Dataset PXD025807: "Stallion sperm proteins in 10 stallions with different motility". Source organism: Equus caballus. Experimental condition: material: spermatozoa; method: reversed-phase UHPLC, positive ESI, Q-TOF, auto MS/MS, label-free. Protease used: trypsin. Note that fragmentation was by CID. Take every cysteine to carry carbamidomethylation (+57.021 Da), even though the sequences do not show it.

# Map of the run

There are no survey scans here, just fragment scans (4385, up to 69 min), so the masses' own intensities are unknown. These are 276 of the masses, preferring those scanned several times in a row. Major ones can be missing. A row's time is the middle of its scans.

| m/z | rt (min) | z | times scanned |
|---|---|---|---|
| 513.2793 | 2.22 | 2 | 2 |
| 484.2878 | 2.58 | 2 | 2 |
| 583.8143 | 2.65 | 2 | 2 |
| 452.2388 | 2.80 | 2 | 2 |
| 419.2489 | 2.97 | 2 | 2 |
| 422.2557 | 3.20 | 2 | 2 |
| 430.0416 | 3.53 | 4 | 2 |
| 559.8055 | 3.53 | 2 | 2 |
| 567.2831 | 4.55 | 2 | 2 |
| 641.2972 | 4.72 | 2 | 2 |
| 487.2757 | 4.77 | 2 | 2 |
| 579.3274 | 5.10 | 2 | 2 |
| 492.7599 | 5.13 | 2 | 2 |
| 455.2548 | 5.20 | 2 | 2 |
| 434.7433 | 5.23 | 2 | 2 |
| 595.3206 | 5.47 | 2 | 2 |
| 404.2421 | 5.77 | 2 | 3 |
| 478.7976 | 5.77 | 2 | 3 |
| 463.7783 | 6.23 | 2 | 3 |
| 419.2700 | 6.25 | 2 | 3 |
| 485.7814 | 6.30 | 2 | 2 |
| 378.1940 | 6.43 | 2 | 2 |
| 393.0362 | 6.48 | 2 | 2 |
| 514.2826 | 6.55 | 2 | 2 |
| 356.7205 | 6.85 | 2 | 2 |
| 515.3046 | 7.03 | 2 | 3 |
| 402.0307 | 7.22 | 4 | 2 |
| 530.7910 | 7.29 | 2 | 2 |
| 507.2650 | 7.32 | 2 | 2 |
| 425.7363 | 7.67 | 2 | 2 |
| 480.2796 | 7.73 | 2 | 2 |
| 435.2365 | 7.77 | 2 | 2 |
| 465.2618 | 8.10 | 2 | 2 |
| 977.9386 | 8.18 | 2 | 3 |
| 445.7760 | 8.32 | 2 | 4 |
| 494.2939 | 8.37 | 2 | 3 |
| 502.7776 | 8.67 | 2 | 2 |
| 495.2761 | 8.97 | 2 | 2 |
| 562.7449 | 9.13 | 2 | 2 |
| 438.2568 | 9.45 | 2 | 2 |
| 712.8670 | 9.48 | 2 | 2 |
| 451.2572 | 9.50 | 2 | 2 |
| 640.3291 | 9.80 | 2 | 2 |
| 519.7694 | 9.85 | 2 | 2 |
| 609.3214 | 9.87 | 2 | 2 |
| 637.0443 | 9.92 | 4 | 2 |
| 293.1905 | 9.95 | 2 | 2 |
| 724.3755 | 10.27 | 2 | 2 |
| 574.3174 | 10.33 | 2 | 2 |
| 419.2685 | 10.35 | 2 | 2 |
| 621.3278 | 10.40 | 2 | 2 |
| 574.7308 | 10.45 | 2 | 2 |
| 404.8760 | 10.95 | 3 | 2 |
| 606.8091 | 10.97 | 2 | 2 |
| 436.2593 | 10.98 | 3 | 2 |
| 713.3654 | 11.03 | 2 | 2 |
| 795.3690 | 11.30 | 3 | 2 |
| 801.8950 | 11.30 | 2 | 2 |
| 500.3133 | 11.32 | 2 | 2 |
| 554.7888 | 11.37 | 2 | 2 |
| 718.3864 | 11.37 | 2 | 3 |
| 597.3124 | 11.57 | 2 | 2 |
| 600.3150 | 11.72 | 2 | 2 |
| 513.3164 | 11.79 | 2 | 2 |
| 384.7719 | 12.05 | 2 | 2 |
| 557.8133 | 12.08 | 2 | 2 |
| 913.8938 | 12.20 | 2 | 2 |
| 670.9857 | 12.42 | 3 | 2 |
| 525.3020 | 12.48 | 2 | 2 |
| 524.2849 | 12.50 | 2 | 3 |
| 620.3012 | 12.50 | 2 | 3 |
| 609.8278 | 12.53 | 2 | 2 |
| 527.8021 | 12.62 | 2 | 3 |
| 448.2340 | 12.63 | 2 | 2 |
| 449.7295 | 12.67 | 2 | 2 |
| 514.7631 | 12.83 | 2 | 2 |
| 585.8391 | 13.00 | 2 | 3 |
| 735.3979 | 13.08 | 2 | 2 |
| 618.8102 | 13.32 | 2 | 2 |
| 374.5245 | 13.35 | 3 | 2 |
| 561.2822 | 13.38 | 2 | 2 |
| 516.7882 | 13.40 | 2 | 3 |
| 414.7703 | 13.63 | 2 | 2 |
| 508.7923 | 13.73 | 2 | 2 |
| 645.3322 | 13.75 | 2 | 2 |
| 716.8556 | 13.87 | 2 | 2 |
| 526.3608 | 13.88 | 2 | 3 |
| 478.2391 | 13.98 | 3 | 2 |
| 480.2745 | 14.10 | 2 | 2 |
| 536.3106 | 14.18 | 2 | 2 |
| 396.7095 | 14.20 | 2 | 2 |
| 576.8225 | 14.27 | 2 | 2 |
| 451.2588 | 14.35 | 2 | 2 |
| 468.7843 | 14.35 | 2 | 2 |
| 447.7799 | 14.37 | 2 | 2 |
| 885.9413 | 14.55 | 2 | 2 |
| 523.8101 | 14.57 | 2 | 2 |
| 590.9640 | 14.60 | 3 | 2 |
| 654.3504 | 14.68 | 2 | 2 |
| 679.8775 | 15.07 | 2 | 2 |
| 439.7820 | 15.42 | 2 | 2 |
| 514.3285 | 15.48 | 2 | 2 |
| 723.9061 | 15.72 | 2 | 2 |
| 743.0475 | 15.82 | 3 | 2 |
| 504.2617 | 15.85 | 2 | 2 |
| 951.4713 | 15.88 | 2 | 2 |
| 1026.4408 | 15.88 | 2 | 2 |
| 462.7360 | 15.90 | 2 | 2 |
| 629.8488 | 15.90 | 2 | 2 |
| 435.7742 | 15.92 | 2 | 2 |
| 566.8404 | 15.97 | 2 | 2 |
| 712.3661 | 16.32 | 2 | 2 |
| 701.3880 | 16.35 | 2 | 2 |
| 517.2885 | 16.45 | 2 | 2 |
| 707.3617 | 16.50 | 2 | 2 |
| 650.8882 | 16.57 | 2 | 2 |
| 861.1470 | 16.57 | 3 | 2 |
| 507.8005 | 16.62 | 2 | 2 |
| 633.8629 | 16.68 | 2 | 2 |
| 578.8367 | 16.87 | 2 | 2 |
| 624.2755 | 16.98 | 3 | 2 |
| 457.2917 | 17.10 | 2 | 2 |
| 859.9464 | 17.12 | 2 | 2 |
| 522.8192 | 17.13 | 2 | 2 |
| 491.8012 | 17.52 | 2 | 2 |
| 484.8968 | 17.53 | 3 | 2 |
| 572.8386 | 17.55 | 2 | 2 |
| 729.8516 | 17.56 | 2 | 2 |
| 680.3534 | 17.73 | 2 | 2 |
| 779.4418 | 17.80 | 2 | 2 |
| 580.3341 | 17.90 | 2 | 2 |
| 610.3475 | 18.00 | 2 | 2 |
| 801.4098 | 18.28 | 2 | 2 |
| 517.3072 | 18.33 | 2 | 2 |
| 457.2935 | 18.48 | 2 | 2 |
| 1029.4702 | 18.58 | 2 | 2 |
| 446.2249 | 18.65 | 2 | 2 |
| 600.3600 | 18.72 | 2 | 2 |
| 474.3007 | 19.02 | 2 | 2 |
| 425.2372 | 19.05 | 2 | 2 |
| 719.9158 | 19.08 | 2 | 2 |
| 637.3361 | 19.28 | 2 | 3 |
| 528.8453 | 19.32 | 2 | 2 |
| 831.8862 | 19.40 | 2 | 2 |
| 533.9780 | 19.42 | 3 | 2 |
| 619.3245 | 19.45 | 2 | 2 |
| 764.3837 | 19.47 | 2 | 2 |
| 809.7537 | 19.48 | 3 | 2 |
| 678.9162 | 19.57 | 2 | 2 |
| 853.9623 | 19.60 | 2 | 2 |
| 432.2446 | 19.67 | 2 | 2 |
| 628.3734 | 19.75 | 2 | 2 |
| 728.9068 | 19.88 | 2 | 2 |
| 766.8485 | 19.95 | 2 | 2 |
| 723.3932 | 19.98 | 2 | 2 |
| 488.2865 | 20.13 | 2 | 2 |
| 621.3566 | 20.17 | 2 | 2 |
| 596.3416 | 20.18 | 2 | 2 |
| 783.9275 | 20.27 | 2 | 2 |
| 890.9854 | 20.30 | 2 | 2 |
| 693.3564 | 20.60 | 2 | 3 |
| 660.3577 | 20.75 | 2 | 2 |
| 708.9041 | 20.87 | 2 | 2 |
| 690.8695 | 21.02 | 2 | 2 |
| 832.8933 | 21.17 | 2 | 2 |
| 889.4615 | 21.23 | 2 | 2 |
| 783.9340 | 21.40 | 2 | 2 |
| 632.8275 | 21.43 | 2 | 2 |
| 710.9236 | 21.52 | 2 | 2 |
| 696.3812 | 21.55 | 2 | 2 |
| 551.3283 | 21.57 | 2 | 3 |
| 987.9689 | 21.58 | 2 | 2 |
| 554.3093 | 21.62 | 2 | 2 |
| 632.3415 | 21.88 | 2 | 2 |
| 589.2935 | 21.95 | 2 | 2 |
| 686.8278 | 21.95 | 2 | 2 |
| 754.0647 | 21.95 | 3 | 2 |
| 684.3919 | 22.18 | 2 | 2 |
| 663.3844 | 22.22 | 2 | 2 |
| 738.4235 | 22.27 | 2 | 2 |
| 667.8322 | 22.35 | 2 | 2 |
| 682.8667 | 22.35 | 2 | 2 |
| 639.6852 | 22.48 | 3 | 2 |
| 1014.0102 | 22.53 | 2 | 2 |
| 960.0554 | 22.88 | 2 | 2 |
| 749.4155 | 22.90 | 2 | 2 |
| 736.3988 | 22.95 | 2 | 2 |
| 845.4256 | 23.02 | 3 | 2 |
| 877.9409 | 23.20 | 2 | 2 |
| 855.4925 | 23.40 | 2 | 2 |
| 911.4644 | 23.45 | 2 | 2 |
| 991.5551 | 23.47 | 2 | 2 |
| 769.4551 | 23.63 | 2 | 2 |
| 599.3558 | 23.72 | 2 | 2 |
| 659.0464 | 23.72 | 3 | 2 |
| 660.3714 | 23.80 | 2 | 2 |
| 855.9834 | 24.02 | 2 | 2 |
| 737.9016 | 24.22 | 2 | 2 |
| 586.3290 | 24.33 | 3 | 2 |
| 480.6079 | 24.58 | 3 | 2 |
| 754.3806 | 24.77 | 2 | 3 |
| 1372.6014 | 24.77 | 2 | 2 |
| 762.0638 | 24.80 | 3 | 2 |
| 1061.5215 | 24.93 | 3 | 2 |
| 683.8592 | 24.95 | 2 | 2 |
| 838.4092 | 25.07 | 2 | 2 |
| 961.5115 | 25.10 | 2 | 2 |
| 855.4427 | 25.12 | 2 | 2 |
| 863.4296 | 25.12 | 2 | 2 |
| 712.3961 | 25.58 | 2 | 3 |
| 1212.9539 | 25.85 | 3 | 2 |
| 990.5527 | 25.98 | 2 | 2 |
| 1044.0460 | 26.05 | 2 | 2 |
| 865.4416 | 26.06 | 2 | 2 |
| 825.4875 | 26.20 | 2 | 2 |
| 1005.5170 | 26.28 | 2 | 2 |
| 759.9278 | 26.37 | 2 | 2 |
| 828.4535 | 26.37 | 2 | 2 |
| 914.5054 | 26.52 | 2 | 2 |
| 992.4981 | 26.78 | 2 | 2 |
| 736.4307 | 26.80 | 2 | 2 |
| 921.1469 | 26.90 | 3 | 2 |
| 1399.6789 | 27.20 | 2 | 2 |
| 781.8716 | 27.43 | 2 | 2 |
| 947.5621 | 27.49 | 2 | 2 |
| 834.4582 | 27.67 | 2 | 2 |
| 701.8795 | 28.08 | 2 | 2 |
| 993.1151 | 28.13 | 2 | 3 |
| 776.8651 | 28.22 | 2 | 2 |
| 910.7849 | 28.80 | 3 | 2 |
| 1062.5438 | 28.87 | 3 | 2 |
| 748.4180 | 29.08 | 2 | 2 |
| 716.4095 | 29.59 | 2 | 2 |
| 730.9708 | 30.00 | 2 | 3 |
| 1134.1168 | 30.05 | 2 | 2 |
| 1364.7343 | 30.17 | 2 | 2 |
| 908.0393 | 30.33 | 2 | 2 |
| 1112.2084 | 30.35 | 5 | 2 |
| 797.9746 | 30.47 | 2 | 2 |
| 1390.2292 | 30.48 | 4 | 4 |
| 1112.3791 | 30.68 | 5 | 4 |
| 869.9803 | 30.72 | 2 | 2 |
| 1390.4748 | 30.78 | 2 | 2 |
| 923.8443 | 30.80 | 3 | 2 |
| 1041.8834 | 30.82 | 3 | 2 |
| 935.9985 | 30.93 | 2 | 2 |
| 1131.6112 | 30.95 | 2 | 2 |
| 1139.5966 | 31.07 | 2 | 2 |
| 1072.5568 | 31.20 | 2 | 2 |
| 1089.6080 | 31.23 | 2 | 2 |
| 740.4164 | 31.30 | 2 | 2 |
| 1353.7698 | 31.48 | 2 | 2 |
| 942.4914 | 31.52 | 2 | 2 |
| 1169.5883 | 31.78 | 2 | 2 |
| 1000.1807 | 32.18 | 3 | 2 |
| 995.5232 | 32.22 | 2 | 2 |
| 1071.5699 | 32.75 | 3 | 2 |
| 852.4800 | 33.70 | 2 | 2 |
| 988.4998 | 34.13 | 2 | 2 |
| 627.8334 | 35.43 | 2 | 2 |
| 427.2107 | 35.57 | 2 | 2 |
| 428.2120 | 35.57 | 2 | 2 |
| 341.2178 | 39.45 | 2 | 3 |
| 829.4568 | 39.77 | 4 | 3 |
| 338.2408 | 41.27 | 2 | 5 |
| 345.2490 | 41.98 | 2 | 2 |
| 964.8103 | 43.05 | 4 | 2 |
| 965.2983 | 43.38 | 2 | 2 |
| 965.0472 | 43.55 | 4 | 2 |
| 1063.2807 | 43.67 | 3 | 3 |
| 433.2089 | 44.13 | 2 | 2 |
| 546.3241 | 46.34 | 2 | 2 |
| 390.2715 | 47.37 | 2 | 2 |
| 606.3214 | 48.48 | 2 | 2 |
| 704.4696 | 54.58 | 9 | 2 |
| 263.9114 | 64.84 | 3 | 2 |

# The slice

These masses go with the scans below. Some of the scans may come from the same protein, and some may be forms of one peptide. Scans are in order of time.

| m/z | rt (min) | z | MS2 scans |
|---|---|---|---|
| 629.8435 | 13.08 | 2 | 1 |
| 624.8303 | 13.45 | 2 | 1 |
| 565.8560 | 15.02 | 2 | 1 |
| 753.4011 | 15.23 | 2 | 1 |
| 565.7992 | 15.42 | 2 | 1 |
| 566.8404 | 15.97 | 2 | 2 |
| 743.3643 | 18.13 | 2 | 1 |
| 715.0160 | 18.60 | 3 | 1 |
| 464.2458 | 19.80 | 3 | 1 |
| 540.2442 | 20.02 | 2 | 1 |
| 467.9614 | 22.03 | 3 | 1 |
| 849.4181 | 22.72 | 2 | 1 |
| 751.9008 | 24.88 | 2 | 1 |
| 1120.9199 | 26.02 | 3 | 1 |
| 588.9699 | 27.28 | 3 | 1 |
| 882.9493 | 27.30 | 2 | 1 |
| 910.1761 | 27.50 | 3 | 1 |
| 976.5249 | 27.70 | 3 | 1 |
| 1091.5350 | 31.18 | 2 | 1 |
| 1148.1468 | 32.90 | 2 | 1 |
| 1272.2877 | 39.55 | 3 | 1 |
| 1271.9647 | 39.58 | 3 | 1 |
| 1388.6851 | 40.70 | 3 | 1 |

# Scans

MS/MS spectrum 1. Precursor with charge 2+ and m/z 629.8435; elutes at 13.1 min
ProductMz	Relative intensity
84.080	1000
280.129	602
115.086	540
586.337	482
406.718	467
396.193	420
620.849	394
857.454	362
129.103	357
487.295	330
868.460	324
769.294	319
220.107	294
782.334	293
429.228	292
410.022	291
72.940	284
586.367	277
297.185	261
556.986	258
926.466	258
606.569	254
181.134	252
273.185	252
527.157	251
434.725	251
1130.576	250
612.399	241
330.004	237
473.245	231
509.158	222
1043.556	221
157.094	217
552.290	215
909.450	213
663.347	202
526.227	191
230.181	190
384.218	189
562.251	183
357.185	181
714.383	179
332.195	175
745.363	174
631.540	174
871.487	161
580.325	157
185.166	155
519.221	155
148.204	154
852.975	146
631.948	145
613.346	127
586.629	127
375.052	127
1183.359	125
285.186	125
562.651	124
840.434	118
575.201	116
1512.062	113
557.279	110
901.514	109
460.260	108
What each peak is: 84.080 [immonium K-NH3], 129.103 [y1-H2O], 384.218 [b4-H2O], 429.228 [y8^2], 434.725 [b9^2], 557.279 [y11-NH3^2], 620.849 [parent-H2O^2], 663.347 [y6], 840.434 [y8-NH3], 857.454 [y8], 868.460 [b9], 926.466 [y9-H2O], 1043.556 [y10], 1130.576 [y11]
Rank 1: KSVSPPASNMLK, very likely

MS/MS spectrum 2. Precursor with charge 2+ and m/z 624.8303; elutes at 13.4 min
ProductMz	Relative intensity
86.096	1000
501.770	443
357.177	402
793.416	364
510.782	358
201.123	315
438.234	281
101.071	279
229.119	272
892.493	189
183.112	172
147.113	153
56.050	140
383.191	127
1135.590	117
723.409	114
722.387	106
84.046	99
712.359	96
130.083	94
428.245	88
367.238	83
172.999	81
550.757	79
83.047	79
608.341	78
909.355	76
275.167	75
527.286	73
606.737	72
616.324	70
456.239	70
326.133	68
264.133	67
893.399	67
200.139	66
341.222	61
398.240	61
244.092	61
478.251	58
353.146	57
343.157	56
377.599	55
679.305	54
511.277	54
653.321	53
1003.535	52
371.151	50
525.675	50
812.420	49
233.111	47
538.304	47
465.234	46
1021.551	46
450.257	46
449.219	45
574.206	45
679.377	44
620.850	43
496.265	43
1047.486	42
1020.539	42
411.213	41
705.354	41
What each peak is: 84.046 [immonium Q-NH3], 86.096 [immonium L/I], 101.071 [immonium Q], 147.113 [y1], 201.123 [a2], 229.119 [b2], 244.092 [int. DQ], 275.167 [y2], 357.177 [b3], 438.234 [y3], 456.239 [b4], 510.782 [y9^2], 527.286 [b5], 608.341 [y5], 616.324 [parent-NH3^2], 705.354 [y6-NH3], 712.359 [b7], 722.387 [y6], 793.416 [y7], 892.493 [y8], 1003.535 [y9-NH3], 1020.539 [y9], 1021.551 [y9 isotope], 1135.590 [y10]
Rank 1: LDQVANAVYQK, near certain

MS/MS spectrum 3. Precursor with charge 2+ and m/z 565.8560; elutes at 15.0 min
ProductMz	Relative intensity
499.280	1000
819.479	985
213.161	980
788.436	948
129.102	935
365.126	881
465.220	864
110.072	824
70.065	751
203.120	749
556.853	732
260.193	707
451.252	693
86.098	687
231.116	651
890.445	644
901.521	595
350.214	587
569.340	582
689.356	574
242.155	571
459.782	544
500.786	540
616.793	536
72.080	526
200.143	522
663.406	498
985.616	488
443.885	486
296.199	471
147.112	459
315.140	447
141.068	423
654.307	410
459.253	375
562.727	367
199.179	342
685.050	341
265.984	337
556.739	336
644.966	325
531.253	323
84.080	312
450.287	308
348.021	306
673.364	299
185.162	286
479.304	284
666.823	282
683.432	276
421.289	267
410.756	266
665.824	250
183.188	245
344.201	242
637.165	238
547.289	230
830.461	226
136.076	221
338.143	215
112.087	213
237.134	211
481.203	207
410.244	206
What each peak is: 72.080 [immonium V], 84.080 [immonium K-NH3], 86.098 [immonium L/I], 110.072 [immonium H], 129.102 [y1-H2O], 147.112 [y1], 185.162 [a2], 213.161 [b2], 260.193 [y2], 410.244 [y7^2], 459.782 [y8^2], 556.853 [parent-H2O^2], 569.340 [y5], 663.406 [b6], 819.479 [y7], 901.521 [y8-NH3]
Rank 1: LVVHLTHALK, near certain

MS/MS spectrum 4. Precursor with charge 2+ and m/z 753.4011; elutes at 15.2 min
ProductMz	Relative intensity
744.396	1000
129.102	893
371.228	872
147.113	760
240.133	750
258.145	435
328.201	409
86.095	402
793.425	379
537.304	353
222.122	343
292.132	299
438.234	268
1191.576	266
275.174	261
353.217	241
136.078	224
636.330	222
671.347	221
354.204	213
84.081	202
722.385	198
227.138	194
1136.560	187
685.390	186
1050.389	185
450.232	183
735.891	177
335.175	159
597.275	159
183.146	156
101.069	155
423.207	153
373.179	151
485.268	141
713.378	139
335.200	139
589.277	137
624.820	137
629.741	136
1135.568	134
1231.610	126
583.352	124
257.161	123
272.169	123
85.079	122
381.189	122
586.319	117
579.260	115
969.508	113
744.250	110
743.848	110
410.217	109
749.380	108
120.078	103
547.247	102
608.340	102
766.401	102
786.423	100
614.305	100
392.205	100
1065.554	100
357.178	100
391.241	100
Relative to scan 2, the neutral mass is about 257.14 Da heavier. Recurring here: that scan's y1, y2, y3, y5, y6, y7 and y10. Moved by the same mass: that scan's b3 to 614.305 (b5 here), b4 to 713.378 (b6 here), b7 to 969.508 (b9 here).
What each peak is: 84.081 [immonium K-NH3], 86.095 [immonium L/I], 129.102 [y1-H2O], 136.078 [immonium Y], 147.113 [y1], 240.133 [b2-H2O], 257.161 [y2-H2O], 258.145 [b2], 275.174 [y2], 353.217 [b3-H2O], 354.204 [b3-NH3], 357.178 [int. LDQ], 371.228 [b3], 438.234 [y3], 485.268 [int. KLDQ], 537.304 [y4], 586.319 [a5], 608.340 [y5], 614.305 [b5], 671.347 [b12-H2O^2], 685.390 [a6], 713.378 [b6], 722.385 [y6], 744.396 [parent-H2O^2], 766.401 [b7-H2O], 793.425 [y7], 969.508 [b9], 1135.568 [y10], 1231.610 [b11]
Rank 1: EKLDQVANAVYQK, near certain

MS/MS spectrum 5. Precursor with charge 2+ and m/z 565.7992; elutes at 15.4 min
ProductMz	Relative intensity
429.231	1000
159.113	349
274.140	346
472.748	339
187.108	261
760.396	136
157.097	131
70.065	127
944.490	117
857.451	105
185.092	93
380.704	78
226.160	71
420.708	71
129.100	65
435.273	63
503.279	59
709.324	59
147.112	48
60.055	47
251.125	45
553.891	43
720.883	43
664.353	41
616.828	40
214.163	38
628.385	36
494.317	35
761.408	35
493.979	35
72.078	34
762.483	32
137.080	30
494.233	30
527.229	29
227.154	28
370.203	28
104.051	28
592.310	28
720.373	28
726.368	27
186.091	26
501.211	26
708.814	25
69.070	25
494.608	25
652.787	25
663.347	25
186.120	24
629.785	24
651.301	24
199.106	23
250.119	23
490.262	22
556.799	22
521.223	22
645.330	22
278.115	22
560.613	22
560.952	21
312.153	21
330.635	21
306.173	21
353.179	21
Against scan 1, the neutral mass is about 128.09 Da lighter. Shared peaks include that scan's y6, y8 and y8^2.
What each peak is: 70.065 [immonium P], 72.078 [immonium V], 104.051 [immonium M], 147.112 [y1], 157.097 [int. SP-CO], 159.113 [a2], 185.092 [int. SP], 187.108 [b2], 274.140 [b3], 353.179 [b4-H2O], 380.704 [y7^2], 429.231 [y8^2], 472.748 [y9^2], 501.211 [int. PASNM], 556.799 [parent-H2O^2], 592.310 [y5], 645.330 [y6-H2O], 663.347 [y6], 760.396 [y7], 857.451 [y8], 944.490 [y9]
Rank 1: SVSPPASNMLK, near certain

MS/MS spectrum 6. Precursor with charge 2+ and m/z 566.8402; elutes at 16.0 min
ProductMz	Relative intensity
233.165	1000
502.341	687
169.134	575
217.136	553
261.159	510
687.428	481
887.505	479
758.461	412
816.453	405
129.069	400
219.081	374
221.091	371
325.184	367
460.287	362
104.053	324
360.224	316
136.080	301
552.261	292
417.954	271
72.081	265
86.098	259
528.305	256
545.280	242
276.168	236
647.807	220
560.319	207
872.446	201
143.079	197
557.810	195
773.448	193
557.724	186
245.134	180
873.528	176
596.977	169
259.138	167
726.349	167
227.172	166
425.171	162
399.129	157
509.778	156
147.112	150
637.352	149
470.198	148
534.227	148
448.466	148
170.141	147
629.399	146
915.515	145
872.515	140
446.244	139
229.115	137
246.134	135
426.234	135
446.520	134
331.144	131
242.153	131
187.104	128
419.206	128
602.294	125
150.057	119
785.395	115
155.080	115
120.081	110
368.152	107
What each peak is: 86.098 [immonium L/I], 120.081 [immonium F], 233.165 [a2], 259.138 [y2-NH3], 261.159 [b2], 276.168 [y2], 687.428 [b7], 872.515 [y9]
Rank 1: FLKGGALGITR, toss-up

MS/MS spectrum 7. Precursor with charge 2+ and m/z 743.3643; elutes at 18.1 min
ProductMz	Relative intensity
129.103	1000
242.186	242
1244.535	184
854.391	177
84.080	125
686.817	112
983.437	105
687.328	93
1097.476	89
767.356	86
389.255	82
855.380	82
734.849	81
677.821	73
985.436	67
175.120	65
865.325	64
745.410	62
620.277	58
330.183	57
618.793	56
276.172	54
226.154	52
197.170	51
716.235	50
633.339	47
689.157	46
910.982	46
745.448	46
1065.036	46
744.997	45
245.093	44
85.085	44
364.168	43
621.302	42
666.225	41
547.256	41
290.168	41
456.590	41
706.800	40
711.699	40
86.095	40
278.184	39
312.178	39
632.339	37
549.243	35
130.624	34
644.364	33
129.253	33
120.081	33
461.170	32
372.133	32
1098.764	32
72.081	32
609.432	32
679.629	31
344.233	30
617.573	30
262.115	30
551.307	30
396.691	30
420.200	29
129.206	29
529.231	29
What each peak is: 84.080 [immonium K-NH3], 86.095 [immonium L/I], 120.081 [immonium F], 175.120 [y1], 242.186 [b2], 389.255 [b3], 420.200 [y3], 549.243 [y4], 620.277 [y5], 632.339 [b5], 677.821 [y11-H2O^2], 686.817 [y11^2], 734.849 [parent-NH3^2], 767.356 [y6], 854.391 [y7], 983.437 [y8], 1097.476 [y9], 1244.535 [y10]
Rank 1: IKFNESFAEMNR, near certain

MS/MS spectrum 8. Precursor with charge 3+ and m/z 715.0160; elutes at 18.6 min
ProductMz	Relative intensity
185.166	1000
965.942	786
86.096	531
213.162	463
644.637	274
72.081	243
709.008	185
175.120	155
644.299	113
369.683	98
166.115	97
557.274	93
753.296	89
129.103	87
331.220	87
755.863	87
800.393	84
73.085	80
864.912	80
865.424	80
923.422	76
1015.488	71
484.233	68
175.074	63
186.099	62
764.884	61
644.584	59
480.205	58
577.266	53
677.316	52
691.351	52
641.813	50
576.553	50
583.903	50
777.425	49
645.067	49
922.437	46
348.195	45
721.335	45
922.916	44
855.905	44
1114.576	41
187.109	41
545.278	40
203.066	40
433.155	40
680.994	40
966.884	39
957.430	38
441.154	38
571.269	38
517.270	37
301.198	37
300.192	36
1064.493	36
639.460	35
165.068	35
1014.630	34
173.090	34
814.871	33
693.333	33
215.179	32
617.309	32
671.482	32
What each peak is: 72.081 [immonium V], 86.096 [immonium L/I], 166.115 [y2^2], 175.074 [int. SD-CO], 175.120 [y1], 185.166 [a2], 187.109 [int. VS], 203.066 [int. SD], 213.162 [b2], 300.192 [b3], 331.220 [y2], 369.683 [y5^2], 557.274 [y8^2], 644.299 [y16^3], 691.351 [y11-H2O^2], 709.008 [parent-H2O^3], 721.335 [y5-NH3], 755.863 [y12-H2O^2], 764.884 [y12^2], 800.393 [y13^2], 855.905 [y14-H2O^2], 864.912 [y14^2], 922.437 [y15^2], 957.430 [y16-NH3^2], 965.942 [y16^2], 1015.488 [y17^2]
Rank 1: LVSDEAEASKFVEEYDRR, near certain

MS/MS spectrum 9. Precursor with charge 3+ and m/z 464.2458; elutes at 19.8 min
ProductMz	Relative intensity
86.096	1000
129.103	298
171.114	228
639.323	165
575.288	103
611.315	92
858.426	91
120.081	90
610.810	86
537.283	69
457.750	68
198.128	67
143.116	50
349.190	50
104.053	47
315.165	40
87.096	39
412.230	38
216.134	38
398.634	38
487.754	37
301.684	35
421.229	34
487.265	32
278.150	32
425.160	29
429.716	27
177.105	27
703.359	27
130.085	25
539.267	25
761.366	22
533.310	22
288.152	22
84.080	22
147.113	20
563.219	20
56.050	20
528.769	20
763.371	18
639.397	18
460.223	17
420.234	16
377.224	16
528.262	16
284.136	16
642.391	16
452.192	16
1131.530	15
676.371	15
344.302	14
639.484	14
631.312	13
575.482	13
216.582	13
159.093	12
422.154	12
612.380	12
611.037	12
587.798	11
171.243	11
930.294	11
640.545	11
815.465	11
What each peak is: 84.080 [immonium K-NH3], 86.096 [immonium L/I], 104.053 [immonium M], 120.081 [immonium F], 129.103 [y1-H2O], 130.085 [y1-NH3], 143.116 [a2], 147.113 [y1], 159.093 [immonium W], 171.114 [b2], 216.134 [int. SK], 278.150 [y2], 288.152 [y5^2], 349.190 [y3], 429.716 [y7^2], 460.223 [y4-H2O], 528.262 [y9-H2O^2], 528.769 [y9-NH3^2], 533.310 [b5], 537.283 [y9^2], 575.288 [y5], 610.810 [y10^2], 611.315 [y10^2 isotope], 639.323 [y11^2], 761.366 [y6], 858.426 [y7]
Rank 1: LGFSKPWPEAMK, near certain

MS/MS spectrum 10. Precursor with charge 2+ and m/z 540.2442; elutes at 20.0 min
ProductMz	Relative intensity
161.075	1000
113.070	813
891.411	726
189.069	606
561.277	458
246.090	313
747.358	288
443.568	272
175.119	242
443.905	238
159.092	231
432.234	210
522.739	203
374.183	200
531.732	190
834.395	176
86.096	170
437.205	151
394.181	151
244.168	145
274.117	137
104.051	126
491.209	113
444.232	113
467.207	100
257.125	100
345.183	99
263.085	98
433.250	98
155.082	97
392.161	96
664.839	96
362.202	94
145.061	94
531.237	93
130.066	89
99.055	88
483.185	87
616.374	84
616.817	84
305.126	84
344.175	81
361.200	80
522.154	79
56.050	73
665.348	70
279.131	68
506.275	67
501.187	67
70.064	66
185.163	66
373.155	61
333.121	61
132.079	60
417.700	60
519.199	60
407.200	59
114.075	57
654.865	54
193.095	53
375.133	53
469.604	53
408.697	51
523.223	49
What each peak is: 104.051 [immonium M], 145.061 [int. GS], 159.092 [immonium W], 161.075 [a2], 175.119 [y1], 189.069 [b2], 246.090 [b3], 274.117 [int. SW], 305.126 [a4], 333.121 [b4], 344.175 [y2-NH3], 361.200 [y2], 374.183 [y5^2], 408.697 [y6-H2O^2], 417.700 [y6^2], 432.234 [y3], 437.205 [y7-H2O^2], 491.209 [a5], 501.187 [b5-H2O], 519.199 [b5], 531.237 [parent-H2O^2], 531.732 [parent-NH3^2], 561.277 [y4], 747.358 [y5], 834.395 [y6], 891.411 [y7]
Rank 1: GMGSWEAWR, near certain

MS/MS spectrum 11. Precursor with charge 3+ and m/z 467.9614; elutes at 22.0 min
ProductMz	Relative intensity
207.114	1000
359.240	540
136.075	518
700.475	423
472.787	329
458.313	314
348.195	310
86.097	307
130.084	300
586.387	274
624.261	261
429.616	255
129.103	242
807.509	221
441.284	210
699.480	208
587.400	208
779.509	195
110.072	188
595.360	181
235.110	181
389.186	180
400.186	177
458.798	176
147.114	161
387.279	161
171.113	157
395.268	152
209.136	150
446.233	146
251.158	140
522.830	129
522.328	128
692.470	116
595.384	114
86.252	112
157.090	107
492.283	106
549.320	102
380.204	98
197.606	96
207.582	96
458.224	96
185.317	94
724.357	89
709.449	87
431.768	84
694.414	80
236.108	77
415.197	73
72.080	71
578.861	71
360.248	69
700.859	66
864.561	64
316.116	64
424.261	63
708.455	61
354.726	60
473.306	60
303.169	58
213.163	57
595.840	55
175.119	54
What each peak is: 72.080 [immonium V], 86.097 [immonium L/I], 110.072 [immonium H], 175.119 [y1], 354.726 [y6^2], 359.240 [y3], 429.616 [y11^3], 441.284 [y4-NH3], 458.313 [y4], 472.787 [b8^2], 522.328 [b9^2], 522.830 [b9^2 isotope], 549.320 [b10-NH3^2], 578.861 [y10-NH3^2], 595.360 [y5], 694.414 [b6], 708.455 [y6], 779.509 [a7], 807.509 [b7]
Rank 1: DLRPVLLHVAIR, very likely

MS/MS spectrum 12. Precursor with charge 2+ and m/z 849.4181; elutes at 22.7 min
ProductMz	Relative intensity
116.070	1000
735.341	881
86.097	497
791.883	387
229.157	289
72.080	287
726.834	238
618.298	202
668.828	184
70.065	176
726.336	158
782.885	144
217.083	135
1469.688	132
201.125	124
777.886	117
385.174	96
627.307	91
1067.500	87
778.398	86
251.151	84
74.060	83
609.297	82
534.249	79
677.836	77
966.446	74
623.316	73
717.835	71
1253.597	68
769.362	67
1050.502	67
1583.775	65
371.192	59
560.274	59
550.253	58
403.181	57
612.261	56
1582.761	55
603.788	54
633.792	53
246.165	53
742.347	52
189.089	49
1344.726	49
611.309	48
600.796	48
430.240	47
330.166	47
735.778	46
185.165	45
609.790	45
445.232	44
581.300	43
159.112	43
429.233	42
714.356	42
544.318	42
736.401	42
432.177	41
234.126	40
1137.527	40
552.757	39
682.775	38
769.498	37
What each peak is: 70.065 [immonium P], 72.080 [immonium V], 74.060 [immonium T], 86.097 [immonium L/I], 116.070 [y1], 189.089 [int. TS], 201.125 [int. VT], 217.083 [int. DT], 229.157 [y2], 251.151 [b2], 330.166 [int. TDL], 403.181 [int. DTSV], 429.233 [int. VTDL], 445.232 [y4], 534.249 [b10^2], 618.298 [b12-H2O^2], 623.316 [b6], 627.307 [b12^2], 668.828 [b13-H2O^2], 677.836 [b13^2], 714.356 [y7-H2O], 726.336 [b14-H2O^2], 726.834 [b14-H2O^2 isotope], 735.341 [b14^2], 736.401 [b7], 782.885 [b15-H2O^2], 791.883 [b15^2], 966.446 [b9], 1067.500 [b10], 1253.597 [b12], 1469.688 [b14], 1582.761 [b15], 1583.775 [b15 isotope]
Rank 1: LHSGIDLDDTSVTDLP, near certain

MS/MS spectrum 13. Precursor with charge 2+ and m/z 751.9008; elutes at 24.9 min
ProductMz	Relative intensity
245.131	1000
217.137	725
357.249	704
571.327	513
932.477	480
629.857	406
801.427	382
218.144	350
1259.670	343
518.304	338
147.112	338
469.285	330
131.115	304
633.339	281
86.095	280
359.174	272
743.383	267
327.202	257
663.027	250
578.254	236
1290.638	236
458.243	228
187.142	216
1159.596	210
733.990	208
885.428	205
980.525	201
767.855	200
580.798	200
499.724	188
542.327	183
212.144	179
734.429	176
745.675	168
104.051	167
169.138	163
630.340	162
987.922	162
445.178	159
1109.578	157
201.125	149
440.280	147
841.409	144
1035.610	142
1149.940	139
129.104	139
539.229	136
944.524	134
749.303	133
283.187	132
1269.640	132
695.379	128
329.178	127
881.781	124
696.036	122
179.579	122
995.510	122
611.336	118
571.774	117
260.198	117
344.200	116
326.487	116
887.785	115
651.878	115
What each peak is: 86.095 [immonium L/I], 104.051 [immonium M], 129.104 [y1-H2O], 147.112 [y1], 217.137 [a2], 245.131 [b2], 260.198 [y2], 327.202 [int. IVN], 344.200 [b3], 357.249 [y3], 359.174 [int. NIM], 458.243 [b4], 542.327 [y5], 571.327 [b5], 743.383 [parent-NH3^2], 801.427 [y7], 932.477 [y8], 1159.596 [y10]
Rank 1: MIVNIMCVGQPLK, near certain

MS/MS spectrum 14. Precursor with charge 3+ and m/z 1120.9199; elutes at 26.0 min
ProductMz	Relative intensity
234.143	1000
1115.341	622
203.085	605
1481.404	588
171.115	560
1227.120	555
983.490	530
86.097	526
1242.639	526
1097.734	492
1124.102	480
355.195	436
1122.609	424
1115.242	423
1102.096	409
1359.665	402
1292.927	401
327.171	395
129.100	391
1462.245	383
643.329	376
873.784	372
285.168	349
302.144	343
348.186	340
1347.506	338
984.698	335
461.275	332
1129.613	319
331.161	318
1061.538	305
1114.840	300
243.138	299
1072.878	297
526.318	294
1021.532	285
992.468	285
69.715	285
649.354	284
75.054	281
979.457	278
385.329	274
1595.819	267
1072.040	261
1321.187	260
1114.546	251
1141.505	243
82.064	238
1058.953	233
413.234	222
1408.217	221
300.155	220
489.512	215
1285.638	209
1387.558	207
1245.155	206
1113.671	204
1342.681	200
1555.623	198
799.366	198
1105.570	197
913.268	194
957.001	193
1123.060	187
What each peak is: 86.097 [immonium L/I], 171.115 [b2], 234.143 [y2], 300.155 [b3], 331.161 [y3-NH3], 348.186 [y3], 413.234 [b4], 461.275 [y4], 526.318 [b5], 649.354 [y6], 957.001 [b17^2], 1021.532 [b18^2], 1072.040 [b19^2], 1105.570 [y11], 1115.242 [parent-NH3^3], 1285.638 [b23^2], 1321.187 [b24^2], 1595.819 [y29^2]
Rank 1: GIEILTDMSRPVELSDRETLLNSAATSLNSK, very likely

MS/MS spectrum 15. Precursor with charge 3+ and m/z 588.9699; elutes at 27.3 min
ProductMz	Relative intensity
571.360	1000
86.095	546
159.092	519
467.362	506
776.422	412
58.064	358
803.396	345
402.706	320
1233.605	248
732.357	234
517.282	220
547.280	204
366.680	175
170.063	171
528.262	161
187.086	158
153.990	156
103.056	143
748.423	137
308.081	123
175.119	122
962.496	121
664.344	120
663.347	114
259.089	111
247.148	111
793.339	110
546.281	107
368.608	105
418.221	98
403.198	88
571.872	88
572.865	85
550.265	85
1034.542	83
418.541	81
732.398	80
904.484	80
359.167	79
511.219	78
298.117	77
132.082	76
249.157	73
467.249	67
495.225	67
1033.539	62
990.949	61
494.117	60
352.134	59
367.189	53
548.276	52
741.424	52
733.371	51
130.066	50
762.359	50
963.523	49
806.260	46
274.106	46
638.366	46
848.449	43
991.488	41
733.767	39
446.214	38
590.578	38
What each peak is: 86.095 [immonium L/I], 159.092 [immonium W], 175.119 [y1], 366.680 [y5^2], 403.198 [b3-H2O], 418.221 [y3], 546.281 [y4], 732.357 [y5], 748.423 [a6], 776.422 [b6], 803.396 [y6], 962.496 [b7], 1033.539 [b8]
Rank 1: KYEELLWAWQGWR, near certain

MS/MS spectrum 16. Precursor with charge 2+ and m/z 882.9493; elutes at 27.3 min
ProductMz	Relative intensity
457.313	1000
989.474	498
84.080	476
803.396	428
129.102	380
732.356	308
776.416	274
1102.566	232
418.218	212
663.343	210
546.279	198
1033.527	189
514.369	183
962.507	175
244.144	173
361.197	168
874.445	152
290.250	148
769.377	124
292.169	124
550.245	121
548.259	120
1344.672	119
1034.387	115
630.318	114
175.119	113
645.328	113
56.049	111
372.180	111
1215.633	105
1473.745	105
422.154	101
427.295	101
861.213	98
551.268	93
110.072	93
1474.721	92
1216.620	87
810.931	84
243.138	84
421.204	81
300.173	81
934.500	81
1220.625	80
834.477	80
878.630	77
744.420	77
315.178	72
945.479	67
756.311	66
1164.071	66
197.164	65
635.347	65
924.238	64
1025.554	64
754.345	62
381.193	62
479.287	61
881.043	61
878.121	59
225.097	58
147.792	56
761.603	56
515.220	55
Same neutral mass as scan 15, at another charge and at about the same time. Shared peaks include that scan's b6, b7, b8, y1, y3, y4, y5 and y6.
What each peak is: 84.080 [immonium K-NH3], 175.119 [y1], 292.169 [b2], 361.197 [y2], 418.218 [y3], 421.204 [b3], 422.154 [int. YEE], 546.279 [y4], 550.245 [b4], 645.328 [b5-H2O], 663.343 [b5], 732.356 [y5], 776.416 [b6], 803.396 [y6], 874.445 [parent-NH3^2], 934.500 [a7], 945.479 [b7-NH3], 962.507 [b7], 989.474 [y7], 1033.527 [b8], 1102.566 [y8], 1215.633 [y9], 1344.672 [y10], 1473.745 [y11]
Rank 1: KYEELLWAWQGWR, near certain

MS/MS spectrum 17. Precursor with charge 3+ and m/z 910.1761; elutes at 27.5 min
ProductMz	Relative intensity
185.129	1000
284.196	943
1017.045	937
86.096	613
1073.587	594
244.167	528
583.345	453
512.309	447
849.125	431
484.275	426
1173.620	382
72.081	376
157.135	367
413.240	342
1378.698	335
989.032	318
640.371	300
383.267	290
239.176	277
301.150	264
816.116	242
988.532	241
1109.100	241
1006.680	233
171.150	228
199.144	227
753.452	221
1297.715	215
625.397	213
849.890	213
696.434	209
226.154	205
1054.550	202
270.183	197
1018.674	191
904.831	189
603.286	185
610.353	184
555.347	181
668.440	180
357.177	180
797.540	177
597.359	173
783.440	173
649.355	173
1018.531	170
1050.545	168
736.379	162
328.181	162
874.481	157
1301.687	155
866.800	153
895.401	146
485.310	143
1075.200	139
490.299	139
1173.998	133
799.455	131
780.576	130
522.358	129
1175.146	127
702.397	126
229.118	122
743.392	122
What each peak is: 72.081 [immonium V], 86.096 [immonium L/I], 157.135 [a2], 171.150 [int. VV-CO], 185.129 [b2], 199.144 [int. VV], 226.154 [y2-H2O], 229.118 [int. VE], 244.167 [y2], 270.183 [int. AVV], 284.196 [b3], 383.267 [b4], 413.240 [int. VEAL], 484.275 [y8-NH3^2], 485.310 [y4], 512.309 [b5], 555.347 [a6], 583.345 [b6], 649.355 [y11^2], 668.440 [a7], 696.434 [b7], 743.392 [y6], 753.452 [b8], 799.455 [b16-H2O^2], 874.481 [y15^2], 988.532 [y17^2], 989.032 [y17^2 isotope], 1017.045 [y18^2], 1073.587 [y19^2], 1109.100 [y20^2], 1173.620 [y21^2], 1297.715 [y11]
Rank 1: LAVVEALGPMSHLLPSEKLEEQLPK, near certain

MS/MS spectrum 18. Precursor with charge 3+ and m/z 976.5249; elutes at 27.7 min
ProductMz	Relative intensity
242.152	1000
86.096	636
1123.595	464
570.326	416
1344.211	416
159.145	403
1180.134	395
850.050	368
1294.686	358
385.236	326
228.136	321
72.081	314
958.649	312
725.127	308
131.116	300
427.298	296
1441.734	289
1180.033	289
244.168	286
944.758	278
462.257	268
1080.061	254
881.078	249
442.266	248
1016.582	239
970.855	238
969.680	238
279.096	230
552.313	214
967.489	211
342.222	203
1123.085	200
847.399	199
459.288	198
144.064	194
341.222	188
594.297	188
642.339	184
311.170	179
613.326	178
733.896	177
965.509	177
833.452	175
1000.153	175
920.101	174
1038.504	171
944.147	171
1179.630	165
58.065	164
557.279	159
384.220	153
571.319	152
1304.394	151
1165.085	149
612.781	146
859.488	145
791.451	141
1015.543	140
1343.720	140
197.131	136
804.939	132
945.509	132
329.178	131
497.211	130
What each peak is: 72.081 [immonium V], 86.096 [immonium L/I], 242.152 [b2], 244.168 [y2], 341.222 [b3], 442.266 [b4], 552.313 [b5-H2O], 570.326 [b5], 970.855 [parent-NH3^3], 1015.543 [y19^2], 1016.582 [y9], 1123.085 [y21^2], 1123.595 [y21^2 isotope], 1179.630 [y22^2], 1180.134 [y22^2 isotope], 1343.720 [y25^2], 1344.211 [y25^2 isotope], 1441.734 [b13]
Rank 1: LQVTQLSQAELDDLASKAPLLTYGQPK, very likely

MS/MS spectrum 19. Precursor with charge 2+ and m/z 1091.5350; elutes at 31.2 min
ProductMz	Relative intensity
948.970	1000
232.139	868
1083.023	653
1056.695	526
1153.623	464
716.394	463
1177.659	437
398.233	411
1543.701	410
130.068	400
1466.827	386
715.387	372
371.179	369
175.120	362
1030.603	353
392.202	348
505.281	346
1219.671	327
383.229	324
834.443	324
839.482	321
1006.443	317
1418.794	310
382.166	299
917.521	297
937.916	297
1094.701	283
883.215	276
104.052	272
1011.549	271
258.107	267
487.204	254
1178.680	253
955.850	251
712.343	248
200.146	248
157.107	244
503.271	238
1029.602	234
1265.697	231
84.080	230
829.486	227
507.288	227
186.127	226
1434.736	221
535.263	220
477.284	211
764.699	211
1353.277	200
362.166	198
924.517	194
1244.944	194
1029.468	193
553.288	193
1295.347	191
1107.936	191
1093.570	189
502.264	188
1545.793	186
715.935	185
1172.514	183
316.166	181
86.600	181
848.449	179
What each peak is: none made
Rank 1: no confident match

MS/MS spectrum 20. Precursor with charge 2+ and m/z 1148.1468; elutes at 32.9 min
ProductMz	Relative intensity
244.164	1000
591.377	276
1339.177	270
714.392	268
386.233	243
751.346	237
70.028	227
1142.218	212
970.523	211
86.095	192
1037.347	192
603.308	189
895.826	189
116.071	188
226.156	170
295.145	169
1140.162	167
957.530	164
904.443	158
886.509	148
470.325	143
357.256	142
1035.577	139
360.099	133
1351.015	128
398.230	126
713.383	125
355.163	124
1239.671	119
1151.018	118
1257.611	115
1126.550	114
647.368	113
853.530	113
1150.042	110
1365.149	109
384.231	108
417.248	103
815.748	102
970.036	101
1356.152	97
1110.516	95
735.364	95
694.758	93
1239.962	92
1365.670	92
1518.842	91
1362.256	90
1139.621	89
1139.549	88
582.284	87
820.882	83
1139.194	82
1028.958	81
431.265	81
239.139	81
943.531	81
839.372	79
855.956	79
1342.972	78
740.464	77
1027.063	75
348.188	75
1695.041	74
What each peak is: 86.095 [immonium L/I], 226.156 [y2-H2O], 244.164 [y2], 357.256 [y3], 417.248 [int. IGFV], 431.265 [b4], 470.325 [y4], 714.392 [b13^2], 740.464 [y7], 886.509 [b8], 957.530 [b9], 970.036 [b18^2], 1139.621 [parent-NH3^2], 1239.671 [y11]
Rank 1: LIGFVDQLAVHFSQVGNLIPK, very likely

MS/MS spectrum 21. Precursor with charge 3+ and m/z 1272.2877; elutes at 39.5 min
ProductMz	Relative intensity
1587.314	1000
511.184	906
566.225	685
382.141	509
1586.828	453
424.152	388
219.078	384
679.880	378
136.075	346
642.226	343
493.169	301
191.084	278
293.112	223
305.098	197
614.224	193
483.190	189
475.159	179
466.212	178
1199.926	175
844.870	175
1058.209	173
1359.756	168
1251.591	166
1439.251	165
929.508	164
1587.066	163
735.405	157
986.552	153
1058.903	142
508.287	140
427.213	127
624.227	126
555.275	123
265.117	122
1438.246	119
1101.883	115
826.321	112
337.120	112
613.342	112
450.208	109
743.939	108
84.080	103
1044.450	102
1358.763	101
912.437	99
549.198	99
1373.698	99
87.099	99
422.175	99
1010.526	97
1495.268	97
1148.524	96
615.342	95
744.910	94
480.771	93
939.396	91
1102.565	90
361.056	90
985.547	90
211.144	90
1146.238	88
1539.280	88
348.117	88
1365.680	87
What each peak is: 136.075 [immonium Y], 191.084 [a2], 211.144 [int. PL], 219.078 [b2], 265.117 [int. YE-CO], 293.112 [int. YE], 382.141 [b3], 424.152 [int. MYE], 483.190 [a4], 493.169 [b4-H2O], 508.287 [y4], 511.184 [b4], 555.275 [int. PSLEQ], 624.227 [b5-H2O], 642.226 [b5], 679.880 [y11^2], 735.405 [y12-NH3^2], 826.321 [b7], 939.396 [b8], 985.547 [y8], 986.552 [y8 isotope], 1010.526 [y16^2], 1358.763 [y11], 1359.756 [y11 isotope], 1373.698 [y22^2], 1438.246 [y23^2], 1586.828 [y26^2]
Rank 1: SMYEMPSLEQDLEQLYQELQPLYLNLHAYVR as its M+1 isotope, likely; else SMYEMPSLEQDLEQ(deam)LYQELQPLYLNLHAYVR, long shot; else SMYEMPSLEQ(deam)DLEQLYQELQPLYLNLHAYVR, long shot; else SMYEMPSLEQDLEQLYQELQ(deam)PLYLNLHAYVR, long shot

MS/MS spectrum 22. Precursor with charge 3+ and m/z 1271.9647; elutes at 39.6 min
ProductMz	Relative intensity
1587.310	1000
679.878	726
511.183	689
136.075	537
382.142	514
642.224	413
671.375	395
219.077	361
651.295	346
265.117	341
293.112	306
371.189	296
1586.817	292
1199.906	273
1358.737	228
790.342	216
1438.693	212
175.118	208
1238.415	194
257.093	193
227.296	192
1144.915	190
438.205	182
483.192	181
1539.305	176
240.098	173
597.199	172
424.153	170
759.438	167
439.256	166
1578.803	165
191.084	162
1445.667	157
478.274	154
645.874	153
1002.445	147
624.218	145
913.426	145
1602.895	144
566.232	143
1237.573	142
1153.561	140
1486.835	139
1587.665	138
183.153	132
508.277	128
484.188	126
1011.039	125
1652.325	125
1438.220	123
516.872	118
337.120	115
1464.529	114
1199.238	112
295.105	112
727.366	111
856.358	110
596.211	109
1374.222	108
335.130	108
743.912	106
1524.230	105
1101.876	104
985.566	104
What each peak is: 136.075 [immonium Y], 175.118 [y1], 191.084 [a2], 219.077 [b2], 371.189 [int. LEQ], 382.142 [b3], 424.153 [int. MYE], 478.274 [int. LNLH], 483.192 [a4], 508.277 [y4], 511.183 [b4], 624.218 [b5-H2O], 642.224 [b5], 671.375 [y11-NH3^2], 679.878 [y11^2], 743.912 [y12^2], 985.566 [y8], 1358.737 [y11], 1438.220 [y23^2], 1486.835 [y12], 1586.817 [y26^2], 1587.310 [y26^2 isotope], 1652.325 [y27^2]
Rank 1: SMYEMPSLEQDLEQLYQELQPLYLNLHAYVR, very likely

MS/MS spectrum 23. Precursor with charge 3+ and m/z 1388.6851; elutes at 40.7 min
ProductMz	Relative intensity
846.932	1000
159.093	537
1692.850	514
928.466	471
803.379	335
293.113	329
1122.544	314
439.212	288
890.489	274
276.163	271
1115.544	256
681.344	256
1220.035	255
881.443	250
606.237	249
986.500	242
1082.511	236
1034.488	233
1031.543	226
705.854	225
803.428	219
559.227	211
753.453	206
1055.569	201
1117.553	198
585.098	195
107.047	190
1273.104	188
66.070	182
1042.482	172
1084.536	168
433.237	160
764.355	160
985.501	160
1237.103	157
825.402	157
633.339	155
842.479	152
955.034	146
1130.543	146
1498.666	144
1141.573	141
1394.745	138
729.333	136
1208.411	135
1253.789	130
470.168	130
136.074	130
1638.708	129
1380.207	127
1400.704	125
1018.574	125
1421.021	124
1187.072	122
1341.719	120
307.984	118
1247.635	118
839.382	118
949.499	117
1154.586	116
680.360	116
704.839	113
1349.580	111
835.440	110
What each peak is: 136.074 [immonium Y], 159.093 [immonium W], 439.212 [y3], 559.227 [int. DWWA], 633.339 [b6], 680.360 [y5], 681.344 [b12^2], 835.440 [b15-NH3^2], 846.932 [y14^2], 890.489 [y7], 928.466 [y15^2], 1018.574 [y8], 1082.511 [b19-NH3^2], 1084.536 [y19-H2O^2], 1117.553 [b20-H2O^2], 1692.850 [y14]
Rank 1: GYNKAVDWWALGVLIYEMAAGYPPFFADQPIQIYEK, toss-up

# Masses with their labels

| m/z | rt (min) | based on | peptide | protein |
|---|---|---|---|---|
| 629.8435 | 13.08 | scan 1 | KSVSPPASNMLK | CRISP2 |
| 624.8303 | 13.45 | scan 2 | LDQVANAVYQK | IZUMO4 |
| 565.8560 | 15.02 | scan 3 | LVVHLTHALK | ACAT1 |
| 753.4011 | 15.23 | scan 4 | EKLDQVANAVYQK | IZUMO4 |
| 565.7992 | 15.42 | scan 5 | SVSPPASNMLK | CRISP2 |
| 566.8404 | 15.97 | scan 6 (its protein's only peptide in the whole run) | FLKGGALGITR (only a guess) | OSGIN2, if the peptide is right (rests on one peptide) |
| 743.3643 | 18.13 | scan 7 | IKFNESFAEMNR | COX4I1 |
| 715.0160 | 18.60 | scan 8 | LVSDEAEASKFVEEYDRR | ACE |
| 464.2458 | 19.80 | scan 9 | LGFSKPWPEAMK | ACE |
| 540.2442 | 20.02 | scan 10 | GMGSWEAWR | SPACA3 |
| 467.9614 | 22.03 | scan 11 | DLRPVLLHVAIR | MROH1 |
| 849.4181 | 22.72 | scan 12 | LHSGIDLDDTSVTDLP | ASRGL1 |
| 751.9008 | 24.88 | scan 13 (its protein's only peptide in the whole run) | MIVNIMCVGQPLK | Peptidase S1 domain-containing protein (F7DGL8) (rests on one peptide) |
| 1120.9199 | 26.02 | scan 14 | GIEILTDMSRPVELSDRETLLNSAATSLNSK | CCT4 |
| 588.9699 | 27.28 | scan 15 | KYEELLWAWQGWR | ACE |
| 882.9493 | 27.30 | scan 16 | KYEELLWAWQGWR | ACE |
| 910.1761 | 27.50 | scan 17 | LAVVEALGPMSHLLPSEKLEEQLPK | MROH1 |
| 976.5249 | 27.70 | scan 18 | LQVTQLSQAELDDLASKAPLLTYGQPK | EFHC1 |
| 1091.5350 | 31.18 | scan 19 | no label | - |
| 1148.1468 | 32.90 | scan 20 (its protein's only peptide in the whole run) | LIGFVDQLAVHFSQVGNLIPK | DNAI1 (rests on one peptide) |
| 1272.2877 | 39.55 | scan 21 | SMYEMPSLEQDLEQLYQELQPLYLNLHAYVR as its M+1 isotope (uncertain) | ACE, if the peptide is right |
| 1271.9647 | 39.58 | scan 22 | SMYEMPSLEQDLEQLYQELQPLYLNLHAYVR | ACE |
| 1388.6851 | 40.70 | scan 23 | GYNKAVDWWALGVLIYEMAAGYPPFFADQPIQIYEK (uncertain) | PRKACA, if the peptide is right |

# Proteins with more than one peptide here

- Scans 1 and 5: 2 peptides of Cysteine rich secretory protein 2 (CRISP2, F7DBP4). These scans cover residues 98-109 of its 292 residues.
- Scans 2 and 4: 2 peptides of IZUMO family member 4 (IZUMO4, F6XSJ6). These scans cover residues 195-207 of its 480 residues.
- Scans 8, 9, 15, 16 and 22: 4 peptides of Angiotensin-converting enzyme (ACE, F6ZSR4). These scans cover residues 662-679, 799-811, 847-877 and 1193-1204 of its 1326 residues. Scan 21 may belong here too.
- Scans 11 and 17: 2 peptides of Maestro heat like repeat family member 1 (MROH1, A0A9L0QY36). These scans cover residues 241-265 and 1440-1451 of its 1654 residues.